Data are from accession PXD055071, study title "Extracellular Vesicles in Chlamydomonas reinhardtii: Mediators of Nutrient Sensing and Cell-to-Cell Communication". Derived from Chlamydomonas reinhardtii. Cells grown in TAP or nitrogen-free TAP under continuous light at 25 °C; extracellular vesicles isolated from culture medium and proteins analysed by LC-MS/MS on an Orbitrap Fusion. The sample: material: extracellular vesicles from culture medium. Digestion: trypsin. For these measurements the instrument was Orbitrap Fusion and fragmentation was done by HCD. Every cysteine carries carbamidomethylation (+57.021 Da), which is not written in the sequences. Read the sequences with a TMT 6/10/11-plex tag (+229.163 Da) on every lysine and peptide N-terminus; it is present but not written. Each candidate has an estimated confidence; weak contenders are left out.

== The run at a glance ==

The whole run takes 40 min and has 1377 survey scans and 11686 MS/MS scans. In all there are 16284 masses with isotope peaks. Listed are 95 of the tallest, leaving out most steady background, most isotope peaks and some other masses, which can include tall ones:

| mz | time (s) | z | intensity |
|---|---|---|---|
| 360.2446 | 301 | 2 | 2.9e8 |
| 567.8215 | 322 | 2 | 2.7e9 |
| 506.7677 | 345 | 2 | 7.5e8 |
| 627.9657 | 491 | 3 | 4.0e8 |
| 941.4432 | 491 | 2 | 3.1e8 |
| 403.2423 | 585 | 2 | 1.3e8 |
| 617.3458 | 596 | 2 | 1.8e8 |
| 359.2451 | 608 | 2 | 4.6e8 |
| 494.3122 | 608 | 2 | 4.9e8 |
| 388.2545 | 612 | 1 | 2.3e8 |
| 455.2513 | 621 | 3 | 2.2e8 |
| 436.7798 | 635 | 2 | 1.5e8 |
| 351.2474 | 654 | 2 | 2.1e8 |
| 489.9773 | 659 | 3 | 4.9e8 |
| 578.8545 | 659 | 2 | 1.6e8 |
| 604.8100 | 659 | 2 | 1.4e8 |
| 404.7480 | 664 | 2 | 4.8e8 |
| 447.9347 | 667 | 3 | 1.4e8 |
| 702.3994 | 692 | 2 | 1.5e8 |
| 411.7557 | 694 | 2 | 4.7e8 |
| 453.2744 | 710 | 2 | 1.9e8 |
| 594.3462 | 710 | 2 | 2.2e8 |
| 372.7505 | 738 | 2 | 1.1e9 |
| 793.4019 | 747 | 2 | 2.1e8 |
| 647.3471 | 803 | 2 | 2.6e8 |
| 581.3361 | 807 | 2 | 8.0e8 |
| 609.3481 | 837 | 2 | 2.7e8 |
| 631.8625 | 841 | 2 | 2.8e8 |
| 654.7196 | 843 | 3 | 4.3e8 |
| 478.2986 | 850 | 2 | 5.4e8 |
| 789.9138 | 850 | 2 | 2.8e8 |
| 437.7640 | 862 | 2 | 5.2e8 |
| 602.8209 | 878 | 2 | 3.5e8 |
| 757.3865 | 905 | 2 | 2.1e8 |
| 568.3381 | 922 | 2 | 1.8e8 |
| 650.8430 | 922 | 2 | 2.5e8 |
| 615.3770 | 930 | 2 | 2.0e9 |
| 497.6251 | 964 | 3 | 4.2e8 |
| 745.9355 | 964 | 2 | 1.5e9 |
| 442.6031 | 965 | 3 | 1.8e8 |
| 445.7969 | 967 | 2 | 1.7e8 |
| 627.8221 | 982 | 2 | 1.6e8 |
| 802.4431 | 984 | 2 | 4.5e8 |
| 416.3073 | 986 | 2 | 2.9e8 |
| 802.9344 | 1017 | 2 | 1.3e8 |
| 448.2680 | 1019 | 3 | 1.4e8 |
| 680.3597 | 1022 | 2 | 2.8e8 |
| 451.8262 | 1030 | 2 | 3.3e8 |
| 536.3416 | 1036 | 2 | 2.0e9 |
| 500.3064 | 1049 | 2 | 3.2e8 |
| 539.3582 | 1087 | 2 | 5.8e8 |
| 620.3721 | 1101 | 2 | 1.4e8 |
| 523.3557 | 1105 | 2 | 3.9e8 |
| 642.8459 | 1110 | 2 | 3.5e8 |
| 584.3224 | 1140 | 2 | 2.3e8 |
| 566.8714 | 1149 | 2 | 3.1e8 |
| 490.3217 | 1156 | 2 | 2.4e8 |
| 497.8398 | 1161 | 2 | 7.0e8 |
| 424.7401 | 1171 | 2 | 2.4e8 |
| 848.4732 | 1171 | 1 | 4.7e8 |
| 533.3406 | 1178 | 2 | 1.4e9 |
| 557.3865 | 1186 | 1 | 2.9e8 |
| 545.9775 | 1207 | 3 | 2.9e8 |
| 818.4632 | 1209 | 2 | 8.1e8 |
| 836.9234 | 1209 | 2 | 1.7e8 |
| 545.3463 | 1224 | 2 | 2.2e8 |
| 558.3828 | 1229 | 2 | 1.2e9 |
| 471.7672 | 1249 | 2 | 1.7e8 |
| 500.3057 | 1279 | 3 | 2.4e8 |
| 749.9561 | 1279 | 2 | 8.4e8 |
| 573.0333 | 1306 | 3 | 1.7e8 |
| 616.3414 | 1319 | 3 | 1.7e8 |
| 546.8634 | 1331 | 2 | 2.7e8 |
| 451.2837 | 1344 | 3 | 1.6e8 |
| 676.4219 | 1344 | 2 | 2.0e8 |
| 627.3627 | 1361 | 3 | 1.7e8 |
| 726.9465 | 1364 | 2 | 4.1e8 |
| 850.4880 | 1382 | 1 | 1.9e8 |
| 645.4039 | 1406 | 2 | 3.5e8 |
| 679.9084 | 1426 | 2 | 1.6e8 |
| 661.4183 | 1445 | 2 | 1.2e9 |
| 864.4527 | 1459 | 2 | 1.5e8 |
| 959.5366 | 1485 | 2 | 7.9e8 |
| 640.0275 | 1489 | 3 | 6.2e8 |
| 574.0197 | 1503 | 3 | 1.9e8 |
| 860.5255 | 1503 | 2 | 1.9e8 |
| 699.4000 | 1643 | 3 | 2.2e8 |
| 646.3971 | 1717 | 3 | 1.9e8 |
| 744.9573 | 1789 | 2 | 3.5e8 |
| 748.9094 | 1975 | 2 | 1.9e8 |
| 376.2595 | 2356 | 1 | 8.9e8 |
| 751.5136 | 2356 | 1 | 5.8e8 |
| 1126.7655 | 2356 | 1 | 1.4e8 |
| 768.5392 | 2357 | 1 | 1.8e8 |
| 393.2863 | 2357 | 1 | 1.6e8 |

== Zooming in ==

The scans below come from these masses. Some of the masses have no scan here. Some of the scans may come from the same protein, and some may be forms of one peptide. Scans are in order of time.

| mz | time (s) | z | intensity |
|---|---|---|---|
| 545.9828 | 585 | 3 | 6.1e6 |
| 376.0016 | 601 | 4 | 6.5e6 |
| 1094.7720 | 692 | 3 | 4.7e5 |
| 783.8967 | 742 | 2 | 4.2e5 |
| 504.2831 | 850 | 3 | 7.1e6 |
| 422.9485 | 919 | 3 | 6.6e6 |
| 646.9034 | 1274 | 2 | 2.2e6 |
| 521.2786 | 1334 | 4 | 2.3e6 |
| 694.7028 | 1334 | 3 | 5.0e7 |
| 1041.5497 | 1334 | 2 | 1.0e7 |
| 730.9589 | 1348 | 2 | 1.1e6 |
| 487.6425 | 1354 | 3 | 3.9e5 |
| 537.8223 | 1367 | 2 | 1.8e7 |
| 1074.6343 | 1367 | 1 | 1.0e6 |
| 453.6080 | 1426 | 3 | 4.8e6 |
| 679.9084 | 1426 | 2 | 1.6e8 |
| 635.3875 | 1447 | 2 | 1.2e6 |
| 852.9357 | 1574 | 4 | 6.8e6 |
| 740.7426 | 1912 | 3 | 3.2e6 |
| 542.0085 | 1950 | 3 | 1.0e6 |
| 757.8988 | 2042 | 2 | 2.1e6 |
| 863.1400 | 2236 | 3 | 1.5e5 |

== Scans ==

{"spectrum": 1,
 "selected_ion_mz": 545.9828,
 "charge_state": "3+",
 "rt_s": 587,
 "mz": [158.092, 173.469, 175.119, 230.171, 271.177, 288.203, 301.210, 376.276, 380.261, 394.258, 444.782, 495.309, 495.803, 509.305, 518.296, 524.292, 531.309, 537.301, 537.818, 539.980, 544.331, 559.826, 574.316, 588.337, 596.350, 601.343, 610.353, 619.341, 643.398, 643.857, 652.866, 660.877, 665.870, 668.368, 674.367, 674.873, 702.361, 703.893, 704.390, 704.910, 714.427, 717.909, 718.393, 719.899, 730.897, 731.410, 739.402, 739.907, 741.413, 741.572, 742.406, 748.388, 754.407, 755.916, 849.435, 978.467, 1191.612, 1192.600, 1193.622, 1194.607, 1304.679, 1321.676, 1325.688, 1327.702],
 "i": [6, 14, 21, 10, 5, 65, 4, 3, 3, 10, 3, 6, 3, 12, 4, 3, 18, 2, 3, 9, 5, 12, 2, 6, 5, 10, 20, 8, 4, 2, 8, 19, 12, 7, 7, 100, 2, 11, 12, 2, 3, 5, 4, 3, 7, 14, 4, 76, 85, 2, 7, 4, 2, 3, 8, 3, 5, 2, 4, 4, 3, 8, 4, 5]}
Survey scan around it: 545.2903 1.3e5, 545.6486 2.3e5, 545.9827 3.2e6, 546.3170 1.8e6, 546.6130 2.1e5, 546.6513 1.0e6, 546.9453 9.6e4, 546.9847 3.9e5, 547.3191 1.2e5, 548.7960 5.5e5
Peak labels: {"y(1)-NH3": 158.092, "y(1)": 175.119, "cleaved tag": 230.171, "y(2)-NH3": 271.177, "y(2)": 288.203, "b(1)": 301.210, "b(3)++": 394.258, "b(4)++": 444.782, "b(5)++": 509.305, "y(4)": 518.296, "p-H2O+++": 539.980, "b(6)++": 559.826, "b(7)-H2O++": 601.343, "b(7)++": 610.353, "y(5)": 619.341, "b(8)-H2O++": 665.870, "y(9)++": 668.368, "b(8)++": 674.873, "b(9)++": 731.410, "y(6)": 748.388, "y(7)": 849.435, "y(8)": 978.467}
Candidates, best first: {"AKETETTELR": "99%"}

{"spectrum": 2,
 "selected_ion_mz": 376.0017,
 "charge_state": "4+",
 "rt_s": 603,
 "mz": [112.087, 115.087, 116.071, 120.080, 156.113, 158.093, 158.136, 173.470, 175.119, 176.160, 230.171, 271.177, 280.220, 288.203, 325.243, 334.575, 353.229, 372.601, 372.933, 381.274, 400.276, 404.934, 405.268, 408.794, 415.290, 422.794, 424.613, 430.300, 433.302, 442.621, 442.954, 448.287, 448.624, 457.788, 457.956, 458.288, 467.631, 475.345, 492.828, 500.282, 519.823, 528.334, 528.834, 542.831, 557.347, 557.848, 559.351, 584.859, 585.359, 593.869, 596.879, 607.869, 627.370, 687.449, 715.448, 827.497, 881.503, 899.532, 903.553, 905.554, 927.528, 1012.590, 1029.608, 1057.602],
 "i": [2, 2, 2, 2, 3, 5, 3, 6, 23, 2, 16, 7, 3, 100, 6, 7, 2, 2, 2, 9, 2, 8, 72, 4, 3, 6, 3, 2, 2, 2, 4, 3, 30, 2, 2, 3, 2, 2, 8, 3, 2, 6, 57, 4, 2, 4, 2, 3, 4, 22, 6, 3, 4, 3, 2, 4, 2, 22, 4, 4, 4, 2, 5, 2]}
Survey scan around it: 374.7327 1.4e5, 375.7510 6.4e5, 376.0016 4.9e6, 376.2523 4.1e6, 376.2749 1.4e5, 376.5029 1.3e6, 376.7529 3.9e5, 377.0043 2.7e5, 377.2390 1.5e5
Peak labels: {"imm. R-NH3": 112.087, "y(1)-NH3": 158.093, "y(1)": 175.119, "cleaved tag": 230.171, "y(2)-NH3": 271.177, "y(2)": 288.203, "b(3)+++": 334.575, "b(5)+++": 405.268, "internal GK": 415.290, "y(6)++": 457.788, "y(4)": 500.282, "internal GKPD": 627.370}
Candidates, best first: {"KGKPDLR": "90%"}

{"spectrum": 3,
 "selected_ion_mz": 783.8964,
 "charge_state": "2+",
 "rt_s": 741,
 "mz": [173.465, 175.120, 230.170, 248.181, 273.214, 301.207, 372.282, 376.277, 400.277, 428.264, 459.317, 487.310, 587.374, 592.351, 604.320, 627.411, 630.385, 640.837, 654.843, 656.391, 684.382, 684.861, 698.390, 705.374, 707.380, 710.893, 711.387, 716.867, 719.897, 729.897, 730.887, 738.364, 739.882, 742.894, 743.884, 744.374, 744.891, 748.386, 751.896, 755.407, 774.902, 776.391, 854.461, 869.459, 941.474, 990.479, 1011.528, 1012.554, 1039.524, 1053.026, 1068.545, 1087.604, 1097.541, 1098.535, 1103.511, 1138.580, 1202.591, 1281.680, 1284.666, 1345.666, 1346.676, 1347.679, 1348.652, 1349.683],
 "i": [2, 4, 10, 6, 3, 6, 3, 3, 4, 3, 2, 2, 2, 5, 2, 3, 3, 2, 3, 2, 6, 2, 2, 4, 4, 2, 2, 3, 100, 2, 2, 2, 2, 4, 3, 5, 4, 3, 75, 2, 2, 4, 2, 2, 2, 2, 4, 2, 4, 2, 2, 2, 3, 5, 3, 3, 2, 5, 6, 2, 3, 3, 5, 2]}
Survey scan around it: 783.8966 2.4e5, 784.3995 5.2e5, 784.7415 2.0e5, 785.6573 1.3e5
Peak labels: {"y(1)": 175.120, "cleaved tag": 230.170, "a(1)": 273.214, "b(1)": 301.207, "a(2)": 372.282, "b(2)": 400.277, "y(4)-CH4SO": 428.264, "a(3)": 459.317, "b(3)": 487.310, "b(5)": 748.386, "p-CH4SO++": 751.896, "y(7)-CH4SO": 755.407, "p-H2O++": 774.902, "b(8)-CH4SO": 1011.528, "y(10)-CH4SO": 1103.511, "y(11)-CH4SO": 1202.591}
Candidates, best first: {"AVSM[Oxidation]NPTEGLM[Oxidation]R": "90%"}

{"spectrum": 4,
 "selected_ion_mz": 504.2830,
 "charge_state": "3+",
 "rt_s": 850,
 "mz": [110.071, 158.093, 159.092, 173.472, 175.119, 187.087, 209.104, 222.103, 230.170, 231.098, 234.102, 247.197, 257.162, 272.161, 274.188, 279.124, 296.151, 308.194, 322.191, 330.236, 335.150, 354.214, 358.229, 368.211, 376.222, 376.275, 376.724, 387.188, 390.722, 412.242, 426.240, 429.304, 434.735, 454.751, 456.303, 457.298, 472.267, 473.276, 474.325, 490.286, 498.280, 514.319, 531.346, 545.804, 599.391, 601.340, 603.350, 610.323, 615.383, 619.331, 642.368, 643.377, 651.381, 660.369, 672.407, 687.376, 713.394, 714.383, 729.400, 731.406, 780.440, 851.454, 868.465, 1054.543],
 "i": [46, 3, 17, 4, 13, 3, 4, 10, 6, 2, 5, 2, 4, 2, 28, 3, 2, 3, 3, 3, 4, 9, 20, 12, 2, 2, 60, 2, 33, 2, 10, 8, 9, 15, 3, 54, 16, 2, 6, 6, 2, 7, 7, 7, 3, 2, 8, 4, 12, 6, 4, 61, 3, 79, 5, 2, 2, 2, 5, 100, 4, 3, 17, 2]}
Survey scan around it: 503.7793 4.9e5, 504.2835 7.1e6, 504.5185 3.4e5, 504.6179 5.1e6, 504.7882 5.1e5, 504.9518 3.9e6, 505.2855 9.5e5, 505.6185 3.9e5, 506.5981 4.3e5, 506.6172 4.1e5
Peak labels: {"imm. H": 110.071, "y(1)-NH3": 158.093, "imm. W": 159.092, "y(1)": 175.119, "internal HA": 209.104, "cleaved tag": 230.170, "internal TE": 231.098, "y(2)-NH3": 257.162, "y(2)": 274.188, "a(1)": 330.236, "b(1)": 358.229, "internal GVTE": 387.188, "b(4)++": 390.722, "b(5)++": 426.240, "a(2)": 429.304, "y(8)++": 434.735, "b(6)++": 454.751, "b(2)": 457.298, "p-H2O+++": 498.280, "b(8)-H2O++": 545.804, "y(5)": 603.350, "b(9)-H2O++": 610.323, "a(3)": 615.383, "b(9)++": 619.331, "b(3)": 643.377, "y(6)": 660.369, "y(7)-H2O": 713.394, "y(7)-NH3": 714.383, "y(7)": 731.406, "b(4)": 780.440, "y(8)": 868.465, "y(9)": 1054.543}
Candidates, best first: {"QVWHAGVTEVR": "99%"}

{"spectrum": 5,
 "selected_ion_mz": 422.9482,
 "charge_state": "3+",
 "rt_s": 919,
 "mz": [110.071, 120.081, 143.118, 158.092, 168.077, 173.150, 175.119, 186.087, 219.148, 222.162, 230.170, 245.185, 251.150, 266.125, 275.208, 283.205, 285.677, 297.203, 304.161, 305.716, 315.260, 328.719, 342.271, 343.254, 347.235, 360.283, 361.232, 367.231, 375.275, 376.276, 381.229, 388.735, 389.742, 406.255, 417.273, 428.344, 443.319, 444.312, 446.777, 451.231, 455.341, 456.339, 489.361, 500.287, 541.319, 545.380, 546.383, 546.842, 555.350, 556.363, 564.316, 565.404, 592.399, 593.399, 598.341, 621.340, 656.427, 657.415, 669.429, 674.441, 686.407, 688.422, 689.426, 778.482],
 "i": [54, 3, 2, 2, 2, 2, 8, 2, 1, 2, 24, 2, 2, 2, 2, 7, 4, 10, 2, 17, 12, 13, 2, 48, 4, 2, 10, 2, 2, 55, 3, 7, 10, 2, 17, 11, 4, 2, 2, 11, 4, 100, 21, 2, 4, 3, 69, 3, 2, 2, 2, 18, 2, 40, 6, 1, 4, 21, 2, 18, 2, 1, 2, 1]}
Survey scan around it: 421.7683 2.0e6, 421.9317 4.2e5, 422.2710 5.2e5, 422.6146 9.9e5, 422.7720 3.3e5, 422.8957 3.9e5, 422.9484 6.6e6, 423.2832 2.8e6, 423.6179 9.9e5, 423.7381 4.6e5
Peak labels: {"imm. H": 110.071, "internal QG-CO": 158.092, "internal QG": 186.087, "cleaved tag": 230.170, "y(2)++": 245.185, "internal LH": 251.150, "internal HQ": 266.125, "b(3)++": 297.203, "a(1)": 315.260, "b(1)": 343.254, "b(4)++": 361.232, "y(1)": 376.276, "b(5)-NH3++": 381.229, "b(5)++": 389.742, "y(5)++": 406.255, "p-NH3+++": 417.273, "a(2)": 428.344, "b(2)": 456.339, "y(2)": 489.361, "y(3)": 546.383, "a(3)": 565.404, "b(3)": 593.399, "y(4)-H2O": 656.427, "y(4)-NH3": 657.415, "y(4)": 674.441, "b(5)": 778.482}
Candidates, best first: {"LLHQGLK": "99%"}

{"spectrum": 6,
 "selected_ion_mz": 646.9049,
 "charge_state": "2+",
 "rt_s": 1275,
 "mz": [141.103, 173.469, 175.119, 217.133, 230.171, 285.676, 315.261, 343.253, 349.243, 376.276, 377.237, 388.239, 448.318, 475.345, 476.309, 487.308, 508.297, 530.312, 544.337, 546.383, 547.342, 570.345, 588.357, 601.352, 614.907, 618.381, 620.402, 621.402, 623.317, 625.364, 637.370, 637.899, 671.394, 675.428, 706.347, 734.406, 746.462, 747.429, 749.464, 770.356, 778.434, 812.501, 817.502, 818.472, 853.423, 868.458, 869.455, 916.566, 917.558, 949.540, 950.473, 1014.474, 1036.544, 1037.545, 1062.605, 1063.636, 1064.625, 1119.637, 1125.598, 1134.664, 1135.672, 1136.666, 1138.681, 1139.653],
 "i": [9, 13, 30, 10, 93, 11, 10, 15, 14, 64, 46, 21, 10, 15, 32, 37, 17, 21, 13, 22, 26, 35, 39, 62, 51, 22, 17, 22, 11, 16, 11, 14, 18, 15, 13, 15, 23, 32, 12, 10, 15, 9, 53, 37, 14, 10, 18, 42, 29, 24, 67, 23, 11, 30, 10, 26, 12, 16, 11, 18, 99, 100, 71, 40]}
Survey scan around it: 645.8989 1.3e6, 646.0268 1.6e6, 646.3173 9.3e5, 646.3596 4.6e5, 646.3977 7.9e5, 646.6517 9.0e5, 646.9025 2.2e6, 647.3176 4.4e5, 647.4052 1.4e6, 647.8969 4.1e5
Peak labels: {"cleaved tag": 230.171, "a(1)": 349.243, "y(1)": 376.276, "b(1)": 377.237, "a(2)": 448.318, "y(2)": 475.345, "b(2)": 476.309, "y(3)": 546.383, "b(3)": 547.342, "b(4)": 618.381, "p-H2O++": 637.899, "y(4)": 675.428, "y(5)": 746.462, "b(5)": 747.429, "y(6)": 817.502, "b(6)": 818.472, "y(7)": 916.566}
Candidates, best first: {"FVAAEAVK": "99%"}

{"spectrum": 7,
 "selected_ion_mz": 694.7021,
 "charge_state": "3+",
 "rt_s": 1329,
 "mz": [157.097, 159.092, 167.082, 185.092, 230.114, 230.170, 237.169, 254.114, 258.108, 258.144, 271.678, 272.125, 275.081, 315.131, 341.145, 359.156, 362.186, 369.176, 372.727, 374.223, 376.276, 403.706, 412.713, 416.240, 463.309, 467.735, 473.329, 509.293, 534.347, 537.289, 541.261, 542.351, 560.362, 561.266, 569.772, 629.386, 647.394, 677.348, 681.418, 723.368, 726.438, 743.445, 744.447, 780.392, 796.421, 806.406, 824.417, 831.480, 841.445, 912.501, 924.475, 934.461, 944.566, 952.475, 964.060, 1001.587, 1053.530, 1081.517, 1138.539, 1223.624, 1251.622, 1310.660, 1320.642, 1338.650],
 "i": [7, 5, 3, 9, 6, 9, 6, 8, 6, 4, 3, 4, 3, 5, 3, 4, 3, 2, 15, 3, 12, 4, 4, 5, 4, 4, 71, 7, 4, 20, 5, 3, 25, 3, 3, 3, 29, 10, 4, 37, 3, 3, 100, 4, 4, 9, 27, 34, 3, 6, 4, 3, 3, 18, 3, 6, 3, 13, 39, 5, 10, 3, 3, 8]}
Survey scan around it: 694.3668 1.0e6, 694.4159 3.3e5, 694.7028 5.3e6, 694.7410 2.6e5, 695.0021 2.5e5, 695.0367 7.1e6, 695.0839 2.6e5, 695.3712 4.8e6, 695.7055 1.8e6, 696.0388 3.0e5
Peak labels: {"internal SP-CO": 157.097, "imm. W": 159.092, "internal SP-H2O": 167.082, "internal SP": 185.092, "internal TQ": 230.114, "cleaved tag": 230.170, "y(2)++": 237.169, "internal SPS-H2O": 254.114, "internal QE": 258.108, "internal GLS": 258.144, "y(3)-H2O++": 271.678, "internal SPS": 272.125, "internal QEG": 315.131, "internal TQE-H2O": 341.145, "internal TQE": 359.156, "internal PSSP": 369.176, "y(5)++": 372.727, "b(2)": 374.223, "y(1)": 376.276, "y(6)++": 416.240, "y(2)": 473.329, "a(3)": 509.293, "b(3)": 537.289, "y(3)-H2O": 542.351, "y(3)": 560.362, "y(4)-H2O": 629.386, "y(4)": 647.394, "b(4)": 723.368, "y(5)-H2O": 726.438, "y(5)": 744.447, "a(5)": 796.421, "b(5)-H2O": 806.406, "b(5)": 824.417, "y(6)": 831.480, "a(6)": 924.475, "b(6)-H2O": 934.461, "y(7)": 944.566, "b(6)": 952.475, "y(8)": 1001.587, "a(7)": 1053.530, "b(7)": 1081.517, "b(8)": 1138.539, "a(9)": 1223.624, "b(9)": 1251.622, "a(10)": 1310.660, "b(10)-H2O": 1320.642, "b(10)": 1338.650}
Candidates, best first: {"GSYWTQEGLSPSSPK": "99%"}

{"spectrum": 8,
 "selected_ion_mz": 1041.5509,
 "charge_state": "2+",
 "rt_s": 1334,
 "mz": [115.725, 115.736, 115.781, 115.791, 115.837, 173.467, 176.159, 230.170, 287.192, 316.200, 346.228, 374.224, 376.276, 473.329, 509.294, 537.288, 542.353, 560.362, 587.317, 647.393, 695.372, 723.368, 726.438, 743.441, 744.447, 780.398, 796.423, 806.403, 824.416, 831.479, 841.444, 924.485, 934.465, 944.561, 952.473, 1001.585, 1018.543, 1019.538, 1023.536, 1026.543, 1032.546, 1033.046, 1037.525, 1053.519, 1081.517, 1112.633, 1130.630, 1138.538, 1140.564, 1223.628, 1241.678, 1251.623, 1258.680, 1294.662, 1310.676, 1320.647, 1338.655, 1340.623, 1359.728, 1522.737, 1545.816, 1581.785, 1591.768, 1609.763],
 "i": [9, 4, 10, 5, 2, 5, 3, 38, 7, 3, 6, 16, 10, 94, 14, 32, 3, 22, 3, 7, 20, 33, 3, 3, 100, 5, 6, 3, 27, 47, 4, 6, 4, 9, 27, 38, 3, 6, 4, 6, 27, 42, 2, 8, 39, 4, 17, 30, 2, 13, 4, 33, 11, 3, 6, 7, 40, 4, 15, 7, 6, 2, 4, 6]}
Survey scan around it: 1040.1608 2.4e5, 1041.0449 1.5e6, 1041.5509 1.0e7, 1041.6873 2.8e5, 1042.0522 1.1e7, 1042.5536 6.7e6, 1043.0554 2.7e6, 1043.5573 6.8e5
Same neutral mass as scan 7, at another charge and at about the same time. Shared peaks include scan 7's y(1), y(2), y(3), y(4), y(5), y(6), y(7) and y(8).
Peak labels: {"cleaved tag": 230.170, "b(1)": 287.192, "a(2)": 346.228, "b(2)": 374.224, "y(1)": 376.276, "y(2)": 473.329, "a(3)": 509.294, "b(3)": 537.288, "y(3)-H2O": 542.353, "y(3)": 560.362, "y(4)": 647.393, "a(4)": 695.372, "b(4)": 723.368, "y(5)-H2O": 726.438, "y(5)": 744.447, "a(5)": 796.423, "b(5)-H2O": 806.403, "b(5)": 824.416, "y(6)": 831.479, "a(6)": 924.485, "b(6)-H2O": 934.465, "y(7)": 944.561, "b(6)": 952.473, "y(8)": 1001.585, "p-H2O++": 1032.546, "p-NH3++": 1033.046, "a(7)": 1053.519, "b(7)": 1081.517, "y(9)": 1130.630, "b(8)": 1138.538, "a(9)": 1223.628, "b(9)": 1251.623, "y(10)": 1258.680, "b(10)-H2O": 1320.647, "b(10)": 1338.655, "y(11)": 1359.728, "b(12)": 1522.737, "y(12)": 1545.816, "a(13)": 1581.785, "b(13)-H2O": 1591.768, "b(13)": 1609.763}
Candidates, best first: {"GSYWTQEGLSPSSPK": "99%"}

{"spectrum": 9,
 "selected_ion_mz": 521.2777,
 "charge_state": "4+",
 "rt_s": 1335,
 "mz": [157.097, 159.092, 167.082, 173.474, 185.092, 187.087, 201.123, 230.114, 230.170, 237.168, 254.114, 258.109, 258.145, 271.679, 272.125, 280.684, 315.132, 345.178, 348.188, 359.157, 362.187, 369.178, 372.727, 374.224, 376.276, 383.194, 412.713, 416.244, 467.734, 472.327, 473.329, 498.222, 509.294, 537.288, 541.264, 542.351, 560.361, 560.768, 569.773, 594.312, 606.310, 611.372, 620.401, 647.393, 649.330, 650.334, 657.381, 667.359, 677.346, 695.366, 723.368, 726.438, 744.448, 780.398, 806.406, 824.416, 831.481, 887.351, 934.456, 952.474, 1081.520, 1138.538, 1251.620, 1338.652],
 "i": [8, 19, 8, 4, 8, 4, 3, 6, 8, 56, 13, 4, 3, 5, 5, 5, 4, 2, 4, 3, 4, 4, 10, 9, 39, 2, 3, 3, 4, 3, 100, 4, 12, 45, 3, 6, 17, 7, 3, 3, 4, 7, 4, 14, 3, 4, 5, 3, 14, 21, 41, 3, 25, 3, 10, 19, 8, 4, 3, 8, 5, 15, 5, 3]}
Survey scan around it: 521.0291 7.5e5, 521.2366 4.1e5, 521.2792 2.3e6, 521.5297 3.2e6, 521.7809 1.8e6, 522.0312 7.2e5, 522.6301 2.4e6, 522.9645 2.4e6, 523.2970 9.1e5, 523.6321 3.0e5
Same neutral mass as scan 7, in a different charge state and at about the same time. Shared peaks include that scan's y(2), y(2)++, y(3), y(4), y(5), y(5)++, y(6) and y(6)++.
Peak labels: {"internal SP-CO": 157.097, "imm. W": 159.092, "internal SP-H2O": 167.082, "internal SP": 185.092, "internal LS": 201.123, "internal TQ": 230.114, "cleaved tag": 230.170, "y(2)++": 237.168, "internal SPS-H2O": 254.114, "internal QE": 258.109, "internal GLS": 258.145, "y(3)-H2O++": 271.679, "internal SPS": 272.125, "y(3)++": 280.684, "internal QEG": 315.132, "internal TQE": 359.157, "internal PSSP": 369.178, "y(5)++": 372.727, "b(2)": 374.224, "y(1)": 376.276, "y(6)++": 416.244, "y(2)": 473.329, "a(3)": 509.294, "b(3)": 537.288, "y(3)-H2O": 542.351, "y(3)": 560.361, "y(4)": 647.393, "b(4)": 723.368, "y(5)-H2O": 726.438, "y(5)": 744.448, "b(5)-H2O": 806.406, "b(5)": 824.416, "y(6)": 831.481, "b(6)-H2O": 934.456, "b(6)": 952.474, "b(7)": 1081.520, "b(8)": 1138.538, "b(9)": 1251.620, "b(10)": 1338.652}
Candidates, best first: {"GSYWTQEGLSPSSPK": "99%"}

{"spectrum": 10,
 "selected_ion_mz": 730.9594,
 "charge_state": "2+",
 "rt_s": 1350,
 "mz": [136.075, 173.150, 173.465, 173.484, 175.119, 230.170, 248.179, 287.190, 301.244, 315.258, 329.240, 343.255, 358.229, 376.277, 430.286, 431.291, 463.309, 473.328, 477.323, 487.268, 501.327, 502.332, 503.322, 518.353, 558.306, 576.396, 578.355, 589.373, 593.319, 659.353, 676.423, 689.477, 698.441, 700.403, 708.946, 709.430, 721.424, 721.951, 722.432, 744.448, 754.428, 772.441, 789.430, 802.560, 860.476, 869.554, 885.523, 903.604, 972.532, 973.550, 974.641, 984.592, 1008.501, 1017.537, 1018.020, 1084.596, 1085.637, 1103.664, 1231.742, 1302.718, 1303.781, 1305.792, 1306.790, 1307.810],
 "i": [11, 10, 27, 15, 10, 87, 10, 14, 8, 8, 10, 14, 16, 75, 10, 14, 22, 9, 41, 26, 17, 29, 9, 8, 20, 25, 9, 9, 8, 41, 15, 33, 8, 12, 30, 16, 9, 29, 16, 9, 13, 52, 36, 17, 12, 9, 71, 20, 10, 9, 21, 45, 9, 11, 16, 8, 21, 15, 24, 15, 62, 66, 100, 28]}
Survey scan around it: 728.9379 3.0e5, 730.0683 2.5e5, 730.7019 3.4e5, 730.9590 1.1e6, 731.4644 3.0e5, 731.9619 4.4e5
Peak labels: {"cleaved tag": 230.170, "b(1)": 287.190, "b(2)": 358.229, "y(1)": 376.277, "y(2)": 477.323, "b(3)": 487.268, "b(4)": 558.306, "y(3)": 576.396, "b(5)": 659.353, "y(4)": 689.477, "p-H2O++": 721.951, "p-NH3++": 722.432, "a(6)": 744.448, "b(6)-H2O": 754.428, "b(6)": 772.441, "y(5)": 802.560, "b(7)": 885.523, "y(6)": 903.604, "y(7)": 974.641, "b(8)": 984.592, "b(9)": 1085.637}
Candidates, best first: {"GAEATILVTK": "99%"}

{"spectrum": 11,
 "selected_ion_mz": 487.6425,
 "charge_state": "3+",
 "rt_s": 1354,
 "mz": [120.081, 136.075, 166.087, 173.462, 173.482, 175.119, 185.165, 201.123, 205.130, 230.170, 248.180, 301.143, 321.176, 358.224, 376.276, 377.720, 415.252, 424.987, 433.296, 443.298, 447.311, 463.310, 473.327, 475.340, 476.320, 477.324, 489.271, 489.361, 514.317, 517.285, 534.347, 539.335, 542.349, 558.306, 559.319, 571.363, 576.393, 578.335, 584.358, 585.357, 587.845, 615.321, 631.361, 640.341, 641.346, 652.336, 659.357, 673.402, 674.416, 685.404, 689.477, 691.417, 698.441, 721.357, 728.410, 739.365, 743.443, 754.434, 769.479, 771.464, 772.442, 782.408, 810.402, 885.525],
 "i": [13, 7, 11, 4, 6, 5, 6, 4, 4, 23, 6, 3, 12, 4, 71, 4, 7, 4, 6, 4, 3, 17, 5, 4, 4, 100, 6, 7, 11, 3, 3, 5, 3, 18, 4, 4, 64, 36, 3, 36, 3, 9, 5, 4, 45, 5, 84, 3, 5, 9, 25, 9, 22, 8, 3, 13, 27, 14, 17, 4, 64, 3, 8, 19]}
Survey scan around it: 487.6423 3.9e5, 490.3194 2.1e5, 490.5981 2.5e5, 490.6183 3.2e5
Same neutral mass as scan 10, at another charge and at about the same time. Shared peaks include that scan's b(4), b(5), b(6), b(7), y(1), y(2), y(3) and y(4).
Peak labels: {"internal VT": 201.123, "cleaved tag": 230.170, "y(1)": 376.276, "y(6)-H2O++": 443.298, "y(2)": 477.324, "b(4)": 558.306, "y(3)": 576.393, "a(5)": 631.361, "b(5)-H2O": 641.346, "b(5)": 659.357, "y(4)": 689.477, "b(6)-H2O": 754.434, "b(6)": 772.442, "b(7)": 885.525}
Candidates, best first: {"GAEATILVTK": "99%"}

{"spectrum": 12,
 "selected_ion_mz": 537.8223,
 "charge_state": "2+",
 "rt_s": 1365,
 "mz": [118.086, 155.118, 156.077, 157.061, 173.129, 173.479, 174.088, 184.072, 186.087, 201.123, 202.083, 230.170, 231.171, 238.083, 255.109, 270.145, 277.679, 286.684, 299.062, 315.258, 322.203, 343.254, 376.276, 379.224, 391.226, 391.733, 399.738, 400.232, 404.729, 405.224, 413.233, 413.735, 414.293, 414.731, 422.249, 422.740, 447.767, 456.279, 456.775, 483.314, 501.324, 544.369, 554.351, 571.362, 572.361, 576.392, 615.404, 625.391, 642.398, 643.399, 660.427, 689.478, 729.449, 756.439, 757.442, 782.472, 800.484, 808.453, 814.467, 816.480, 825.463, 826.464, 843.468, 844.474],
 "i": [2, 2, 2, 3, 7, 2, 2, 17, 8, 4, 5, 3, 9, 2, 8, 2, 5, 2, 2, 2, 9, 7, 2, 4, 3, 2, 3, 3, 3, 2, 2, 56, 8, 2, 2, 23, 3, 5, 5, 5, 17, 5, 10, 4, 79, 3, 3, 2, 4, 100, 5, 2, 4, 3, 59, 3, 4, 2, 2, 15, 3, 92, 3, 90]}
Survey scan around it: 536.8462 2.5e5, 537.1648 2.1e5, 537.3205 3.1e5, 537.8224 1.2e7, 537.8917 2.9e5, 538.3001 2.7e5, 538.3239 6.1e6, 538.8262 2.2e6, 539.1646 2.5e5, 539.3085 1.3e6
Peak labels: {"y(1)": 118.086, "internal SI-CO": 173.129, "internal NS-CO": 174.088, "internal NS-H2O": 184.072, "internal AN": 186.087, "internal SI": 201.123, "internal NS": 202.083, "cleaved tag": 230.170, "y(2)": 231.171, "a(1)": 315.258, "b(1)": 343.254, "b(2)": 414.293, "b(3)-H2O": 483.314, "b(3)": 501.324, "a(4)": 544.369, "b(4)-H2O": 554.351, "b(4)": 572.361, "a(5)": 615.404, "b(5)-H2O": 625.391, "b(5)": 643.399, "a(6)": 729.449, "b(6)": 757.442, "a(7)": 816.480, "b(7)-H2O": 826.464, "b(7)": 844.474}
Candidates, best first: {"IASAANSIV": "99%"}

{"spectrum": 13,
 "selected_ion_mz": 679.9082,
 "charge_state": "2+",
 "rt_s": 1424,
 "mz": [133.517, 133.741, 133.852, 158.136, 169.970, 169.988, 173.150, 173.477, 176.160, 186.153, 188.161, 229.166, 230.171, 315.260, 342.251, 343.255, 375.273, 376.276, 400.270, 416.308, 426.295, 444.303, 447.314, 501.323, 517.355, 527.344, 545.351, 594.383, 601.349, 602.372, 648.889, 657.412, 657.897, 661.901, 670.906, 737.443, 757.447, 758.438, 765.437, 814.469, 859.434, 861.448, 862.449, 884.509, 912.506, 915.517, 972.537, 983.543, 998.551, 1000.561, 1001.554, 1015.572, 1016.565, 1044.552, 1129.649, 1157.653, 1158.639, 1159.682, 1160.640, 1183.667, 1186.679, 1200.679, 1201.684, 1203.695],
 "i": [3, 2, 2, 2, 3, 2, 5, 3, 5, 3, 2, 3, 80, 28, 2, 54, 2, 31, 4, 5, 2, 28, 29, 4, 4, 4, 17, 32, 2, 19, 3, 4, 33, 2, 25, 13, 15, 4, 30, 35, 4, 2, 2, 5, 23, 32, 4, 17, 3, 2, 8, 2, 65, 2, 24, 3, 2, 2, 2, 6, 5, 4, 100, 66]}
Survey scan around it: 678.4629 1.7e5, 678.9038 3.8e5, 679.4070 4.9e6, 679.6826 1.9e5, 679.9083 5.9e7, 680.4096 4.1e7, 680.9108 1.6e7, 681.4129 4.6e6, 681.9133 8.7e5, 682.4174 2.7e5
Peak labels: {"cleaved tag": 230.171, "a(1)": 315.260, "b(1)": 343.255, "y(1)": 376.276, "a(2)": 416.308, "b(2)-H2O": 426.295, "b(2)": 444.303, "y(2)": 447.314, "a(3)": 517.355, "b(3)-H2O": 527.344, "b(3)": 545.351, "y(3)": 594.383, "b(4)": 602.372, "p-H2O++": 670.906, "a(5)": 737.443, "y(4)": 757.447, "b(5)": 765.437, "y(5)": 814.469, "a(6)": 884.509, "b(6)": 912.506, "y(6)": 915.517, "b(7)": 983.543, "y(7)-H2O": 998.551, "y(7)": 1016.565}
Candidates, best first: {"LTTGYFAK": "99%"}

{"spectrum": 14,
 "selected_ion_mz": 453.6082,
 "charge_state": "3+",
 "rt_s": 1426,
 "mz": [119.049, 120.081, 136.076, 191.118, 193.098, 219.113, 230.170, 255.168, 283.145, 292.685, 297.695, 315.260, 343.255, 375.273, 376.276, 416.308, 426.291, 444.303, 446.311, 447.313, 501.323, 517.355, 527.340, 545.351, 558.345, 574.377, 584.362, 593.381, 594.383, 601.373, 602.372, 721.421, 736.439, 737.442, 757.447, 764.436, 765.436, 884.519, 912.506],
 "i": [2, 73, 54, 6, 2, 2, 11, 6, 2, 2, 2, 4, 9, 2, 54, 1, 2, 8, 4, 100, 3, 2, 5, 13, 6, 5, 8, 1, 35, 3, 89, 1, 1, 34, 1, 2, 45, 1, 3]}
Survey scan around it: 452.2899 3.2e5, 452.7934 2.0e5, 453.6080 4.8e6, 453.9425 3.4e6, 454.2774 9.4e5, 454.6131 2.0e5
The same neutral mass as scan 13, at another charge and at about the same time. Recurring here: scan 13's b(3), b(4), b(5), b(6), y(1), y(2), y(3) and y(4).
Peak labels: {"imm. F": 120.081, "imm. Y": 136.076, "internal FA-CO": 191.118, "internal FA": 219.113, "cleaved tag": 230.170, "y(3)++": 297.695, "a(1)": 315.260, "b(1)": 343.255, "y(1)": 376.276, "a(2)": 416.308, "b(2)-H2O": 426.291, "b(2)": 444.303, "y(2)": 447.313, "a(3)": 517.355, "b(3)-H2O": 527.340, "b(3)": 545.351, "a(4)": 574.377, "b(4)-H2O": 584.362, "y(3)": 594.383, "b(4)": 602.372, "a(5)": 737.442, "y(4)": 757.447, "b(5)": 765.436, "b(6)": 912.506}
Candidates, best first: {"LTTGYFAK": "99%"}

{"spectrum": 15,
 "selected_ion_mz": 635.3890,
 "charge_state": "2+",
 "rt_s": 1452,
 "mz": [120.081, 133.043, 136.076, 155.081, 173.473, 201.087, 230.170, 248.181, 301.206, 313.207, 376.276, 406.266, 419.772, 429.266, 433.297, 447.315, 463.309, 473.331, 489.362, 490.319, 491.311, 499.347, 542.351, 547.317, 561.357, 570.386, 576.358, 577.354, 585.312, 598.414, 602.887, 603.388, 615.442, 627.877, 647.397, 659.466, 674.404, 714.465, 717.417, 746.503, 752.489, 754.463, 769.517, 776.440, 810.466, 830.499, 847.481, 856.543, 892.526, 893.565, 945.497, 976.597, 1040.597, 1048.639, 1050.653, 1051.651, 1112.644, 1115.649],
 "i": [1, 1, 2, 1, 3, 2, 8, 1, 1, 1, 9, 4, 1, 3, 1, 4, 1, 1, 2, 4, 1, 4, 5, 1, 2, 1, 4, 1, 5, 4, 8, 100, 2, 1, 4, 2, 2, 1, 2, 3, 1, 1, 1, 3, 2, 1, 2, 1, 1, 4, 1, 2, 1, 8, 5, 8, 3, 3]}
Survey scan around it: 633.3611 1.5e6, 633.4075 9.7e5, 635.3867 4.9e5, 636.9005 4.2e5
Peak labels: {"imm. F": 120.081, "cleaved tag": 230.170, "y(1)": 376.276, "y(2)": 489.362, "p-CH4SO++": 603.388, "y(4)": 659.466, "b(5)-CH4SO": 717.417, "y(5)": 746.503, "b(6)-CH4SO": 830.499, "y(6)": 893.565}
Candidates, best first: {"M[Oxidation]FSGILK": "90%"}

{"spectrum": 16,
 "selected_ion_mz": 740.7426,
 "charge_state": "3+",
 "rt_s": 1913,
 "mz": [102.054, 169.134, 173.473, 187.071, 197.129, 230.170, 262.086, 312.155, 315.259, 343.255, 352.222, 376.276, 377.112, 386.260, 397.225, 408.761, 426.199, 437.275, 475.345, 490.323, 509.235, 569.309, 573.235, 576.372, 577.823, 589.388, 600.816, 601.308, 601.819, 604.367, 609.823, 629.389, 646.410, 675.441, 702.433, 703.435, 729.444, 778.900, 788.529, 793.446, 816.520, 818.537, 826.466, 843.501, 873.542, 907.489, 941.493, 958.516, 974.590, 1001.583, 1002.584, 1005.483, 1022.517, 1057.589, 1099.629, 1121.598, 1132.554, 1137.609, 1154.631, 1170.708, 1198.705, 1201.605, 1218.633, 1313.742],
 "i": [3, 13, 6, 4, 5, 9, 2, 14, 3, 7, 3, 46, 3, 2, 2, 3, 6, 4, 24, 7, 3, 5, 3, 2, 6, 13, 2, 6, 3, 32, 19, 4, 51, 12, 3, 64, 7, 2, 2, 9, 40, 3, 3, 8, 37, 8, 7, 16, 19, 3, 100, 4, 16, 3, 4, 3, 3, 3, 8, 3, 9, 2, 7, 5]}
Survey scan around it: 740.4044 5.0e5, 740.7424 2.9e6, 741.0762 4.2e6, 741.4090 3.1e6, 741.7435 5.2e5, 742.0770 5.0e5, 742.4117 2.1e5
Peak labels: {"imm. E": 102.054, "internal PV-CO": 169.134, "internal GE": 187.071, "internal PV": 197.129, "cleaved tag": 230.170, "internal NM[Oxidation]": 262.086, "internal PVD": 312.155, "a(1)": 315.259, "b(1)": 343.255, "y(1)": 376.276, "internal DNM[Oxidation]": 377.112, "y(5)++": 397.225, "internal PVDN": 426.199, "y(2)": 475.345, "b(2)": 490.323, "internal PVDNM[Oxidation]": 573.235, "a(3)": 576.372, "y(9)-CH4SO++": 577.823, "y(3)": 589.388, "y(9)-H2O++": 600.816, "y(9)-NH3++": 601.308, "b(3)": 604.367, "y(9)++": 609.823, "y(4)-NH3": 629.389, "y(4)": 646.410, "a(4)": 675.441, "b(4)": 703.435, "y(5)-CH4SO": 729.444, "a(5)": 788.529, "y(5)": 793.446, "b(5)": 816.520, "b(6)": 873.542, "y(6)": 907.489, "y(7)-CH4SO": 958.516, "a(7)": 974.590, "b(7)": 1002.584, "y(7)-NH3": 1005.483, "y(7)": 1022.517, "y(8)-CH4SO": 1057.589, "b(8)": 1099.629, "a(9)": 1170.708, "b(9)": 1198.705, "y(9)-NH3": 1201.605, "y(9)": 1218.633, "b(10)": 1313.742}
Candidates, best first: {"IFNVLGEPVDNM[Oxidation]GNVK": "99%"}

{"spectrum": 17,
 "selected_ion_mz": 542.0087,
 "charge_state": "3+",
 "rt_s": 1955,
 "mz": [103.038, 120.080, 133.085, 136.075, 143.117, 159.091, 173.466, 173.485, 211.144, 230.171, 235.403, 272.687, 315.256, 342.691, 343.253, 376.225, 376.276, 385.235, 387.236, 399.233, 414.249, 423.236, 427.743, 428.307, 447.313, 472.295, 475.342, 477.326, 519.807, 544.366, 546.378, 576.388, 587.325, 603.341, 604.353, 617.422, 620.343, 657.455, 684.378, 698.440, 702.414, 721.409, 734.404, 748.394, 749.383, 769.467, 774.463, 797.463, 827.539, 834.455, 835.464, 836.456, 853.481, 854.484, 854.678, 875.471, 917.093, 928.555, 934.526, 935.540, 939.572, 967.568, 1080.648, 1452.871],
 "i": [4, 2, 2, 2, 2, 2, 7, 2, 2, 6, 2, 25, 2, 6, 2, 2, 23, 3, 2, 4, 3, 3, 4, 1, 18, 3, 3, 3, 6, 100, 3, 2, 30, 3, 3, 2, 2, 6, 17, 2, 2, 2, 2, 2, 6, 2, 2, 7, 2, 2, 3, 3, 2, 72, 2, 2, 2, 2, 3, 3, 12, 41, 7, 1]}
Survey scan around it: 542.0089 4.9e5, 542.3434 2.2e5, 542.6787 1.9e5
Peak labels: {"internal PI": 211.144, "cleaved tag": 230.171, "y(3)++": 272.687, "a(1)": 315.256, "b(1)": 343.253, "y(1)": 376.276, "y(2)": 447.313, "b(2)": 472.295, "y(3)": 544.366, "b(3)": 587.325, "y(4)": 657.455, "b(4)": 684.378, "a(5)": 769.467, "b(5)": 797.463, "b(6)": 854.484, "a(7)": 939.572, "b(7)": 967.568, "b(8)": 1080.648}
Candidates, best first: {"IEDPIGLLPAK": "99%"}

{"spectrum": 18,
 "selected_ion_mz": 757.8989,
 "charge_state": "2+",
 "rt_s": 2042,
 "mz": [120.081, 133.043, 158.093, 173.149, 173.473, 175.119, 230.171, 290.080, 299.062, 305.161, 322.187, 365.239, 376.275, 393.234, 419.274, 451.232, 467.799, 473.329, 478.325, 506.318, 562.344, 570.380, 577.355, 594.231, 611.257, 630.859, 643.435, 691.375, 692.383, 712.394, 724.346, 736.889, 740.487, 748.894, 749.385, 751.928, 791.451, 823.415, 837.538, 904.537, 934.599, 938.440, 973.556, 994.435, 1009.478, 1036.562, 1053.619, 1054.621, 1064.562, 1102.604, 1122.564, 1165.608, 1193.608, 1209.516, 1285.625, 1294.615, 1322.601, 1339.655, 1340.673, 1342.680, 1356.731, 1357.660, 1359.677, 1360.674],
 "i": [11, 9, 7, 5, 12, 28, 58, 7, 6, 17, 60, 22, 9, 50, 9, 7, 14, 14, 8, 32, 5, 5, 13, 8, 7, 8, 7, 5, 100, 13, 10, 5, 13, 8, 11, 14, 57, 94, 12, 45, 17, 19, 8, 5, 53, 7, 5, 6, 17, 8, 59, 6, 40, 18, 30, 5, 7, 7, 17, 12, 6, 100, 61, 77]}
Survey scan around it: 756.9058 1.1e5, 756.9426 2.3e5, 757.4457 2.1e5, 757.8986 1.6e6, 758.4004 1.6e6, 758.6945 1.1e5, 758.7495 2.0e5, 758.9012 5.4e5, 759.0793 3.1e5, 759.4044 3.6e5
Peak labels: {"imm. F": 120.081, "imm. C(cam)": 133.043, "y(1)-NH3": 158.093, "y(1)": 175.119, "cleaved tag": 230.171, "internal CE": 290.080, "y(2)-NH3": 305.161, "y(2)": 322.187, "a(1)": 365.239, "b(1)": 393.234, "y(3)": 451.232, "a(2)": 478.325, "b(2)": 506.318, "b(3)": 577.355, "y(4)-NH3": 594.231, "y(4)": 611.257, "b(4)": 692.383, "y(5)": 724.346, "p-H2O++": 748.894, "p-NH3++": 749.385, "b(5)": 791.451, "y(6)": 823.415, "b(6)": 904.537, "y(7)": 938.440, "y(8)": 1009.478, "b(7)": 1064.562, "y(9)": 1122.564, "a(8)": 1165.608, "b(8)": 1193.608, "b(9)": 1340.673}
Candidates, best first: {"YIADVLCEFR": "99%"}

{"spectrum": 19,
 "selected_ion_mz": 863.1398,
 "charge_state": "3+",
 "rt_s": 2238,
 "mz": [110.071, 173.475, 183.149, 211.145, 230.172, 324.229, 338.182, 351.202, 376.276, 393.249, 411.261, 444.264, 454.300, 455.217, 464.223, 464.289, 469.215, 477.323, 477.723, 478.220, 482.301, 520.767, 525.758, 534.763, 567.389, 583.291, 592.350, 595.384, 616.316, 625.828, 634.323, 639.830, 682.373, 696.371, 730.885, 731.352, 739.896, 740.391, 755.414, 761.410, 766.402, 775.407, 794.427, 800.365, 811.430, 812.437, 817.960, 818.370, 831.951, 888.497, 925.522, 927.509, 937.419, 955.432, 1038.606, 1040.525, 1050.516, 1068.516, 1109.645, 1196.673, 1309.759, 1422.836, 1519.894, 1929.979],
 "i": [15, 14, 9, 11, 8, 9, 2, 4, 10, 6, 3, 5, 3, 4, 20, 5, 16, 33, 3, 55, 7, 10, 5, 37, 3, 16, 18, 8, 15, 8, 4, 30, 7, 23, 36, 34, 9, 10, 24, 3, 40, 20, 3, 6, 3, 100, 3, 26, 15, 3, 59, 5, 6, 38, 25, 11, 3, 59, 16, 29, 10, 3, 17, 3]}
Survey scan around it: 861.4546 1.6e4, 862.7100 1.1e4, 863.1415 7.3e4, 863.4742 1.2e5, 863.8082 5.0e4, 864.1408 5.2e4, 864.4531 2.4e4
Peak labels: {"imm. H": 110.071, "internal LP-CO": 183.149, "internal LP": 211.145, "cleaved tag": 230.172, "internal LPL": 324.229, "internal SHL": 338.182, "y(1)": 376.276, "internal PLLS": 411.261, "b(2)": 444.264, "b(7)-H2O++": 469.215, "y(2)": 477.323, "b(7)++": 478.220, "internal PLLSA": 482.301, "b(8)-H2O++": 525.758, "b(8)++": 534.763, "b(9)++": 583.291, "y(3)": 592.350, "internal PLLSAL": 595.384, "b(4)": 616.316, "b(10)++": 639.830, "b(11)++": 696.371, "b(12)-H2O++": 730.885, "b(12)++": 739.896, "b(12)++ isotope": 740.391, "y(4)": 755.414, "b(13)-H2O++": 766.402, "b(13)++": 775.407, "y(5)-H2O": 794.427, "b(6)-H2O": 800.365, "y(5)": 812.437, "b(6)": 818.370, "b(14)++": 831.951, "b(15)++": 888.497, "y(6)": 925.522, "b(7)-H2O": 937.419, "b(7)": 955.432, "y(7)": 1038.606, "a(8)": 1040.525, "b(8)-H2O": 1050.516, "b(8)": 1068.516, "y(8)": 1109.645, "y(9)": 1196.673, "y(10)": 1309.759, "y(11)": 1422.836, "y(12)": 1519.894}
Candidates, best first: {"VDGDN[Deamidated]SHLPLLSALLGYDTK": "99%"}

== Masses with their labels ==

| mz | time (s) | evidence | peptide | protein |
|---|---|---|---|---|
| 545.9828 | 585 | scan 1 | AKETETTELR | Uncharacterized protein (A0A2K3DNX1) |
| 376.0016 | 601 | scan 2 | KGKPDLR | Uncharacterized protein (A8J9W0) |
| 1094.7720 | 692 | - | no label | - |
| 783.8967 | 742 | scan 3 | AVSM[Oxidation]NPTEGLM[Oxidation]R | atpB |
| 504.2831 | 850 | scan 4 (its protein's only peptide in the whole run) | QVWHAGVTEVR | Uncharacterized protein (A0A2K3DZ68) (rests on one peptide) |
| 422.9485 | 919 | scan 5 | LLHQGLK | Uncharacterized protein (A0A2K3DNX1) |
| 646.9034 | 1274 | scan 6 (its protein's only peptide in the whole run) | FVAAEAVK | Uncharacterized protein (A0A2K3DAF7) (rests on one peptide) |
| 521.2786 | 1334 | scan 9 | GSYWTQEGLSPSSPK | Hydroxyproline-rich cell wall protein (A0A2K3CSD6) |
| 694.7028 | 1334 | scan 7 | GSYWTQEGLSPSSPK | Hydroxyproline-rich cell wall protein (A0A2K3CSD6) |
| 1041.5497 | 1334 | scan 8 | GSYWTQEGLSPSSPK | Hydroxyproline-rich cell wall protein (A0A2K3CSD6) |
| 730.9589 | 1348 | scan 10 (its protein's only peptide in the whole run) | GAEATILVTK | mannose-1-phosphate guanylyltransferase (A8J3F9) (rests on one peptide) |
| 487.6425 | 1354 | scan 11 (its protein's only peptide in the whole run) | GAEATILVTK | mannose-1-phosphate guanylyltransferase (A8J3F9) (rests on one peptide) |
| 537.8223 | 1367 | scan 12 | IASAANSIV | Uncharacterized protein (A8J9W0) |
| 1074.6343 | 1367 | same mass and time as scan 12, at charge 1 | IASAANSIV | Uncharacterized protein (A8J9W0) |
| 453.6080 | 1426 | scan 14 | LTTGYFAK | Hydroxyproline-rich cell wall protein (A0A2K3CSD6) |
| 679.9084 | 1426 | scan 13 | LTTGYFAK | Hydroxyproline-rich cell wall protein (A0A2K3CSD6) |
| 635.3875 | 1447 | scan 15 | M[Oxidation]FSGILK | Uncharacterized protein (A0A2K3DNX1) |
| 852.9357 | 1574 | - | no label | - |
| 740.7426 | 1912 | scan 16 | IFNVLGEPVDNM[Oxidation]GNVK | atpB |
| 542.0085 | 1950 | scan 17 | IEDPIGLLPAK | Uncharacterized protein (A0A2K3DNX1) |
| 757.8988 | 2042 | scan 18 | YIADVLCEFR | Uncharacterized protein (A0A2K3DNX1) |
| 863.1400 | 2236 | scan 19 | VDGDN[Deamidated]SHLPLLSALLGYDTK | Hydroxyproline-rich cell wall protein (A0A2K3CSD6) |

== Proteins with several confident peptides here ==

- Scans 1, 5, 15, 17 and 18: 5 peptides of Uncharacterized protein (CHLRE_06g278125v5, A0A2K3DNX1). These scans cover residues 103-109, 130-136, 312-321, 464-474 and 736-745 of its 1238 residues.
- Scans 2 and 12: 2 peptides of Uncharacterized protein (CHLRE_04g211800v5, A8J9W0). These scans cover residues 67-73 and 132-140 of its 140 residues.
- Scans 3 and 16: 2 peptides of ATP synthase subunit beta, chloroplastic (atpB, P06541). These scans cover residues 66-77 and 100-115 of its 481 residues.
- Scans 7, 8, 9, 13, 14 and 19: 3 peptides of Hydroxyproline-rich cell wall protein (CHLRE_16g693601v5, A0A2K3CSD6). These scans cover residues 79-93, 114-133 and 149-156 of its 393 residues.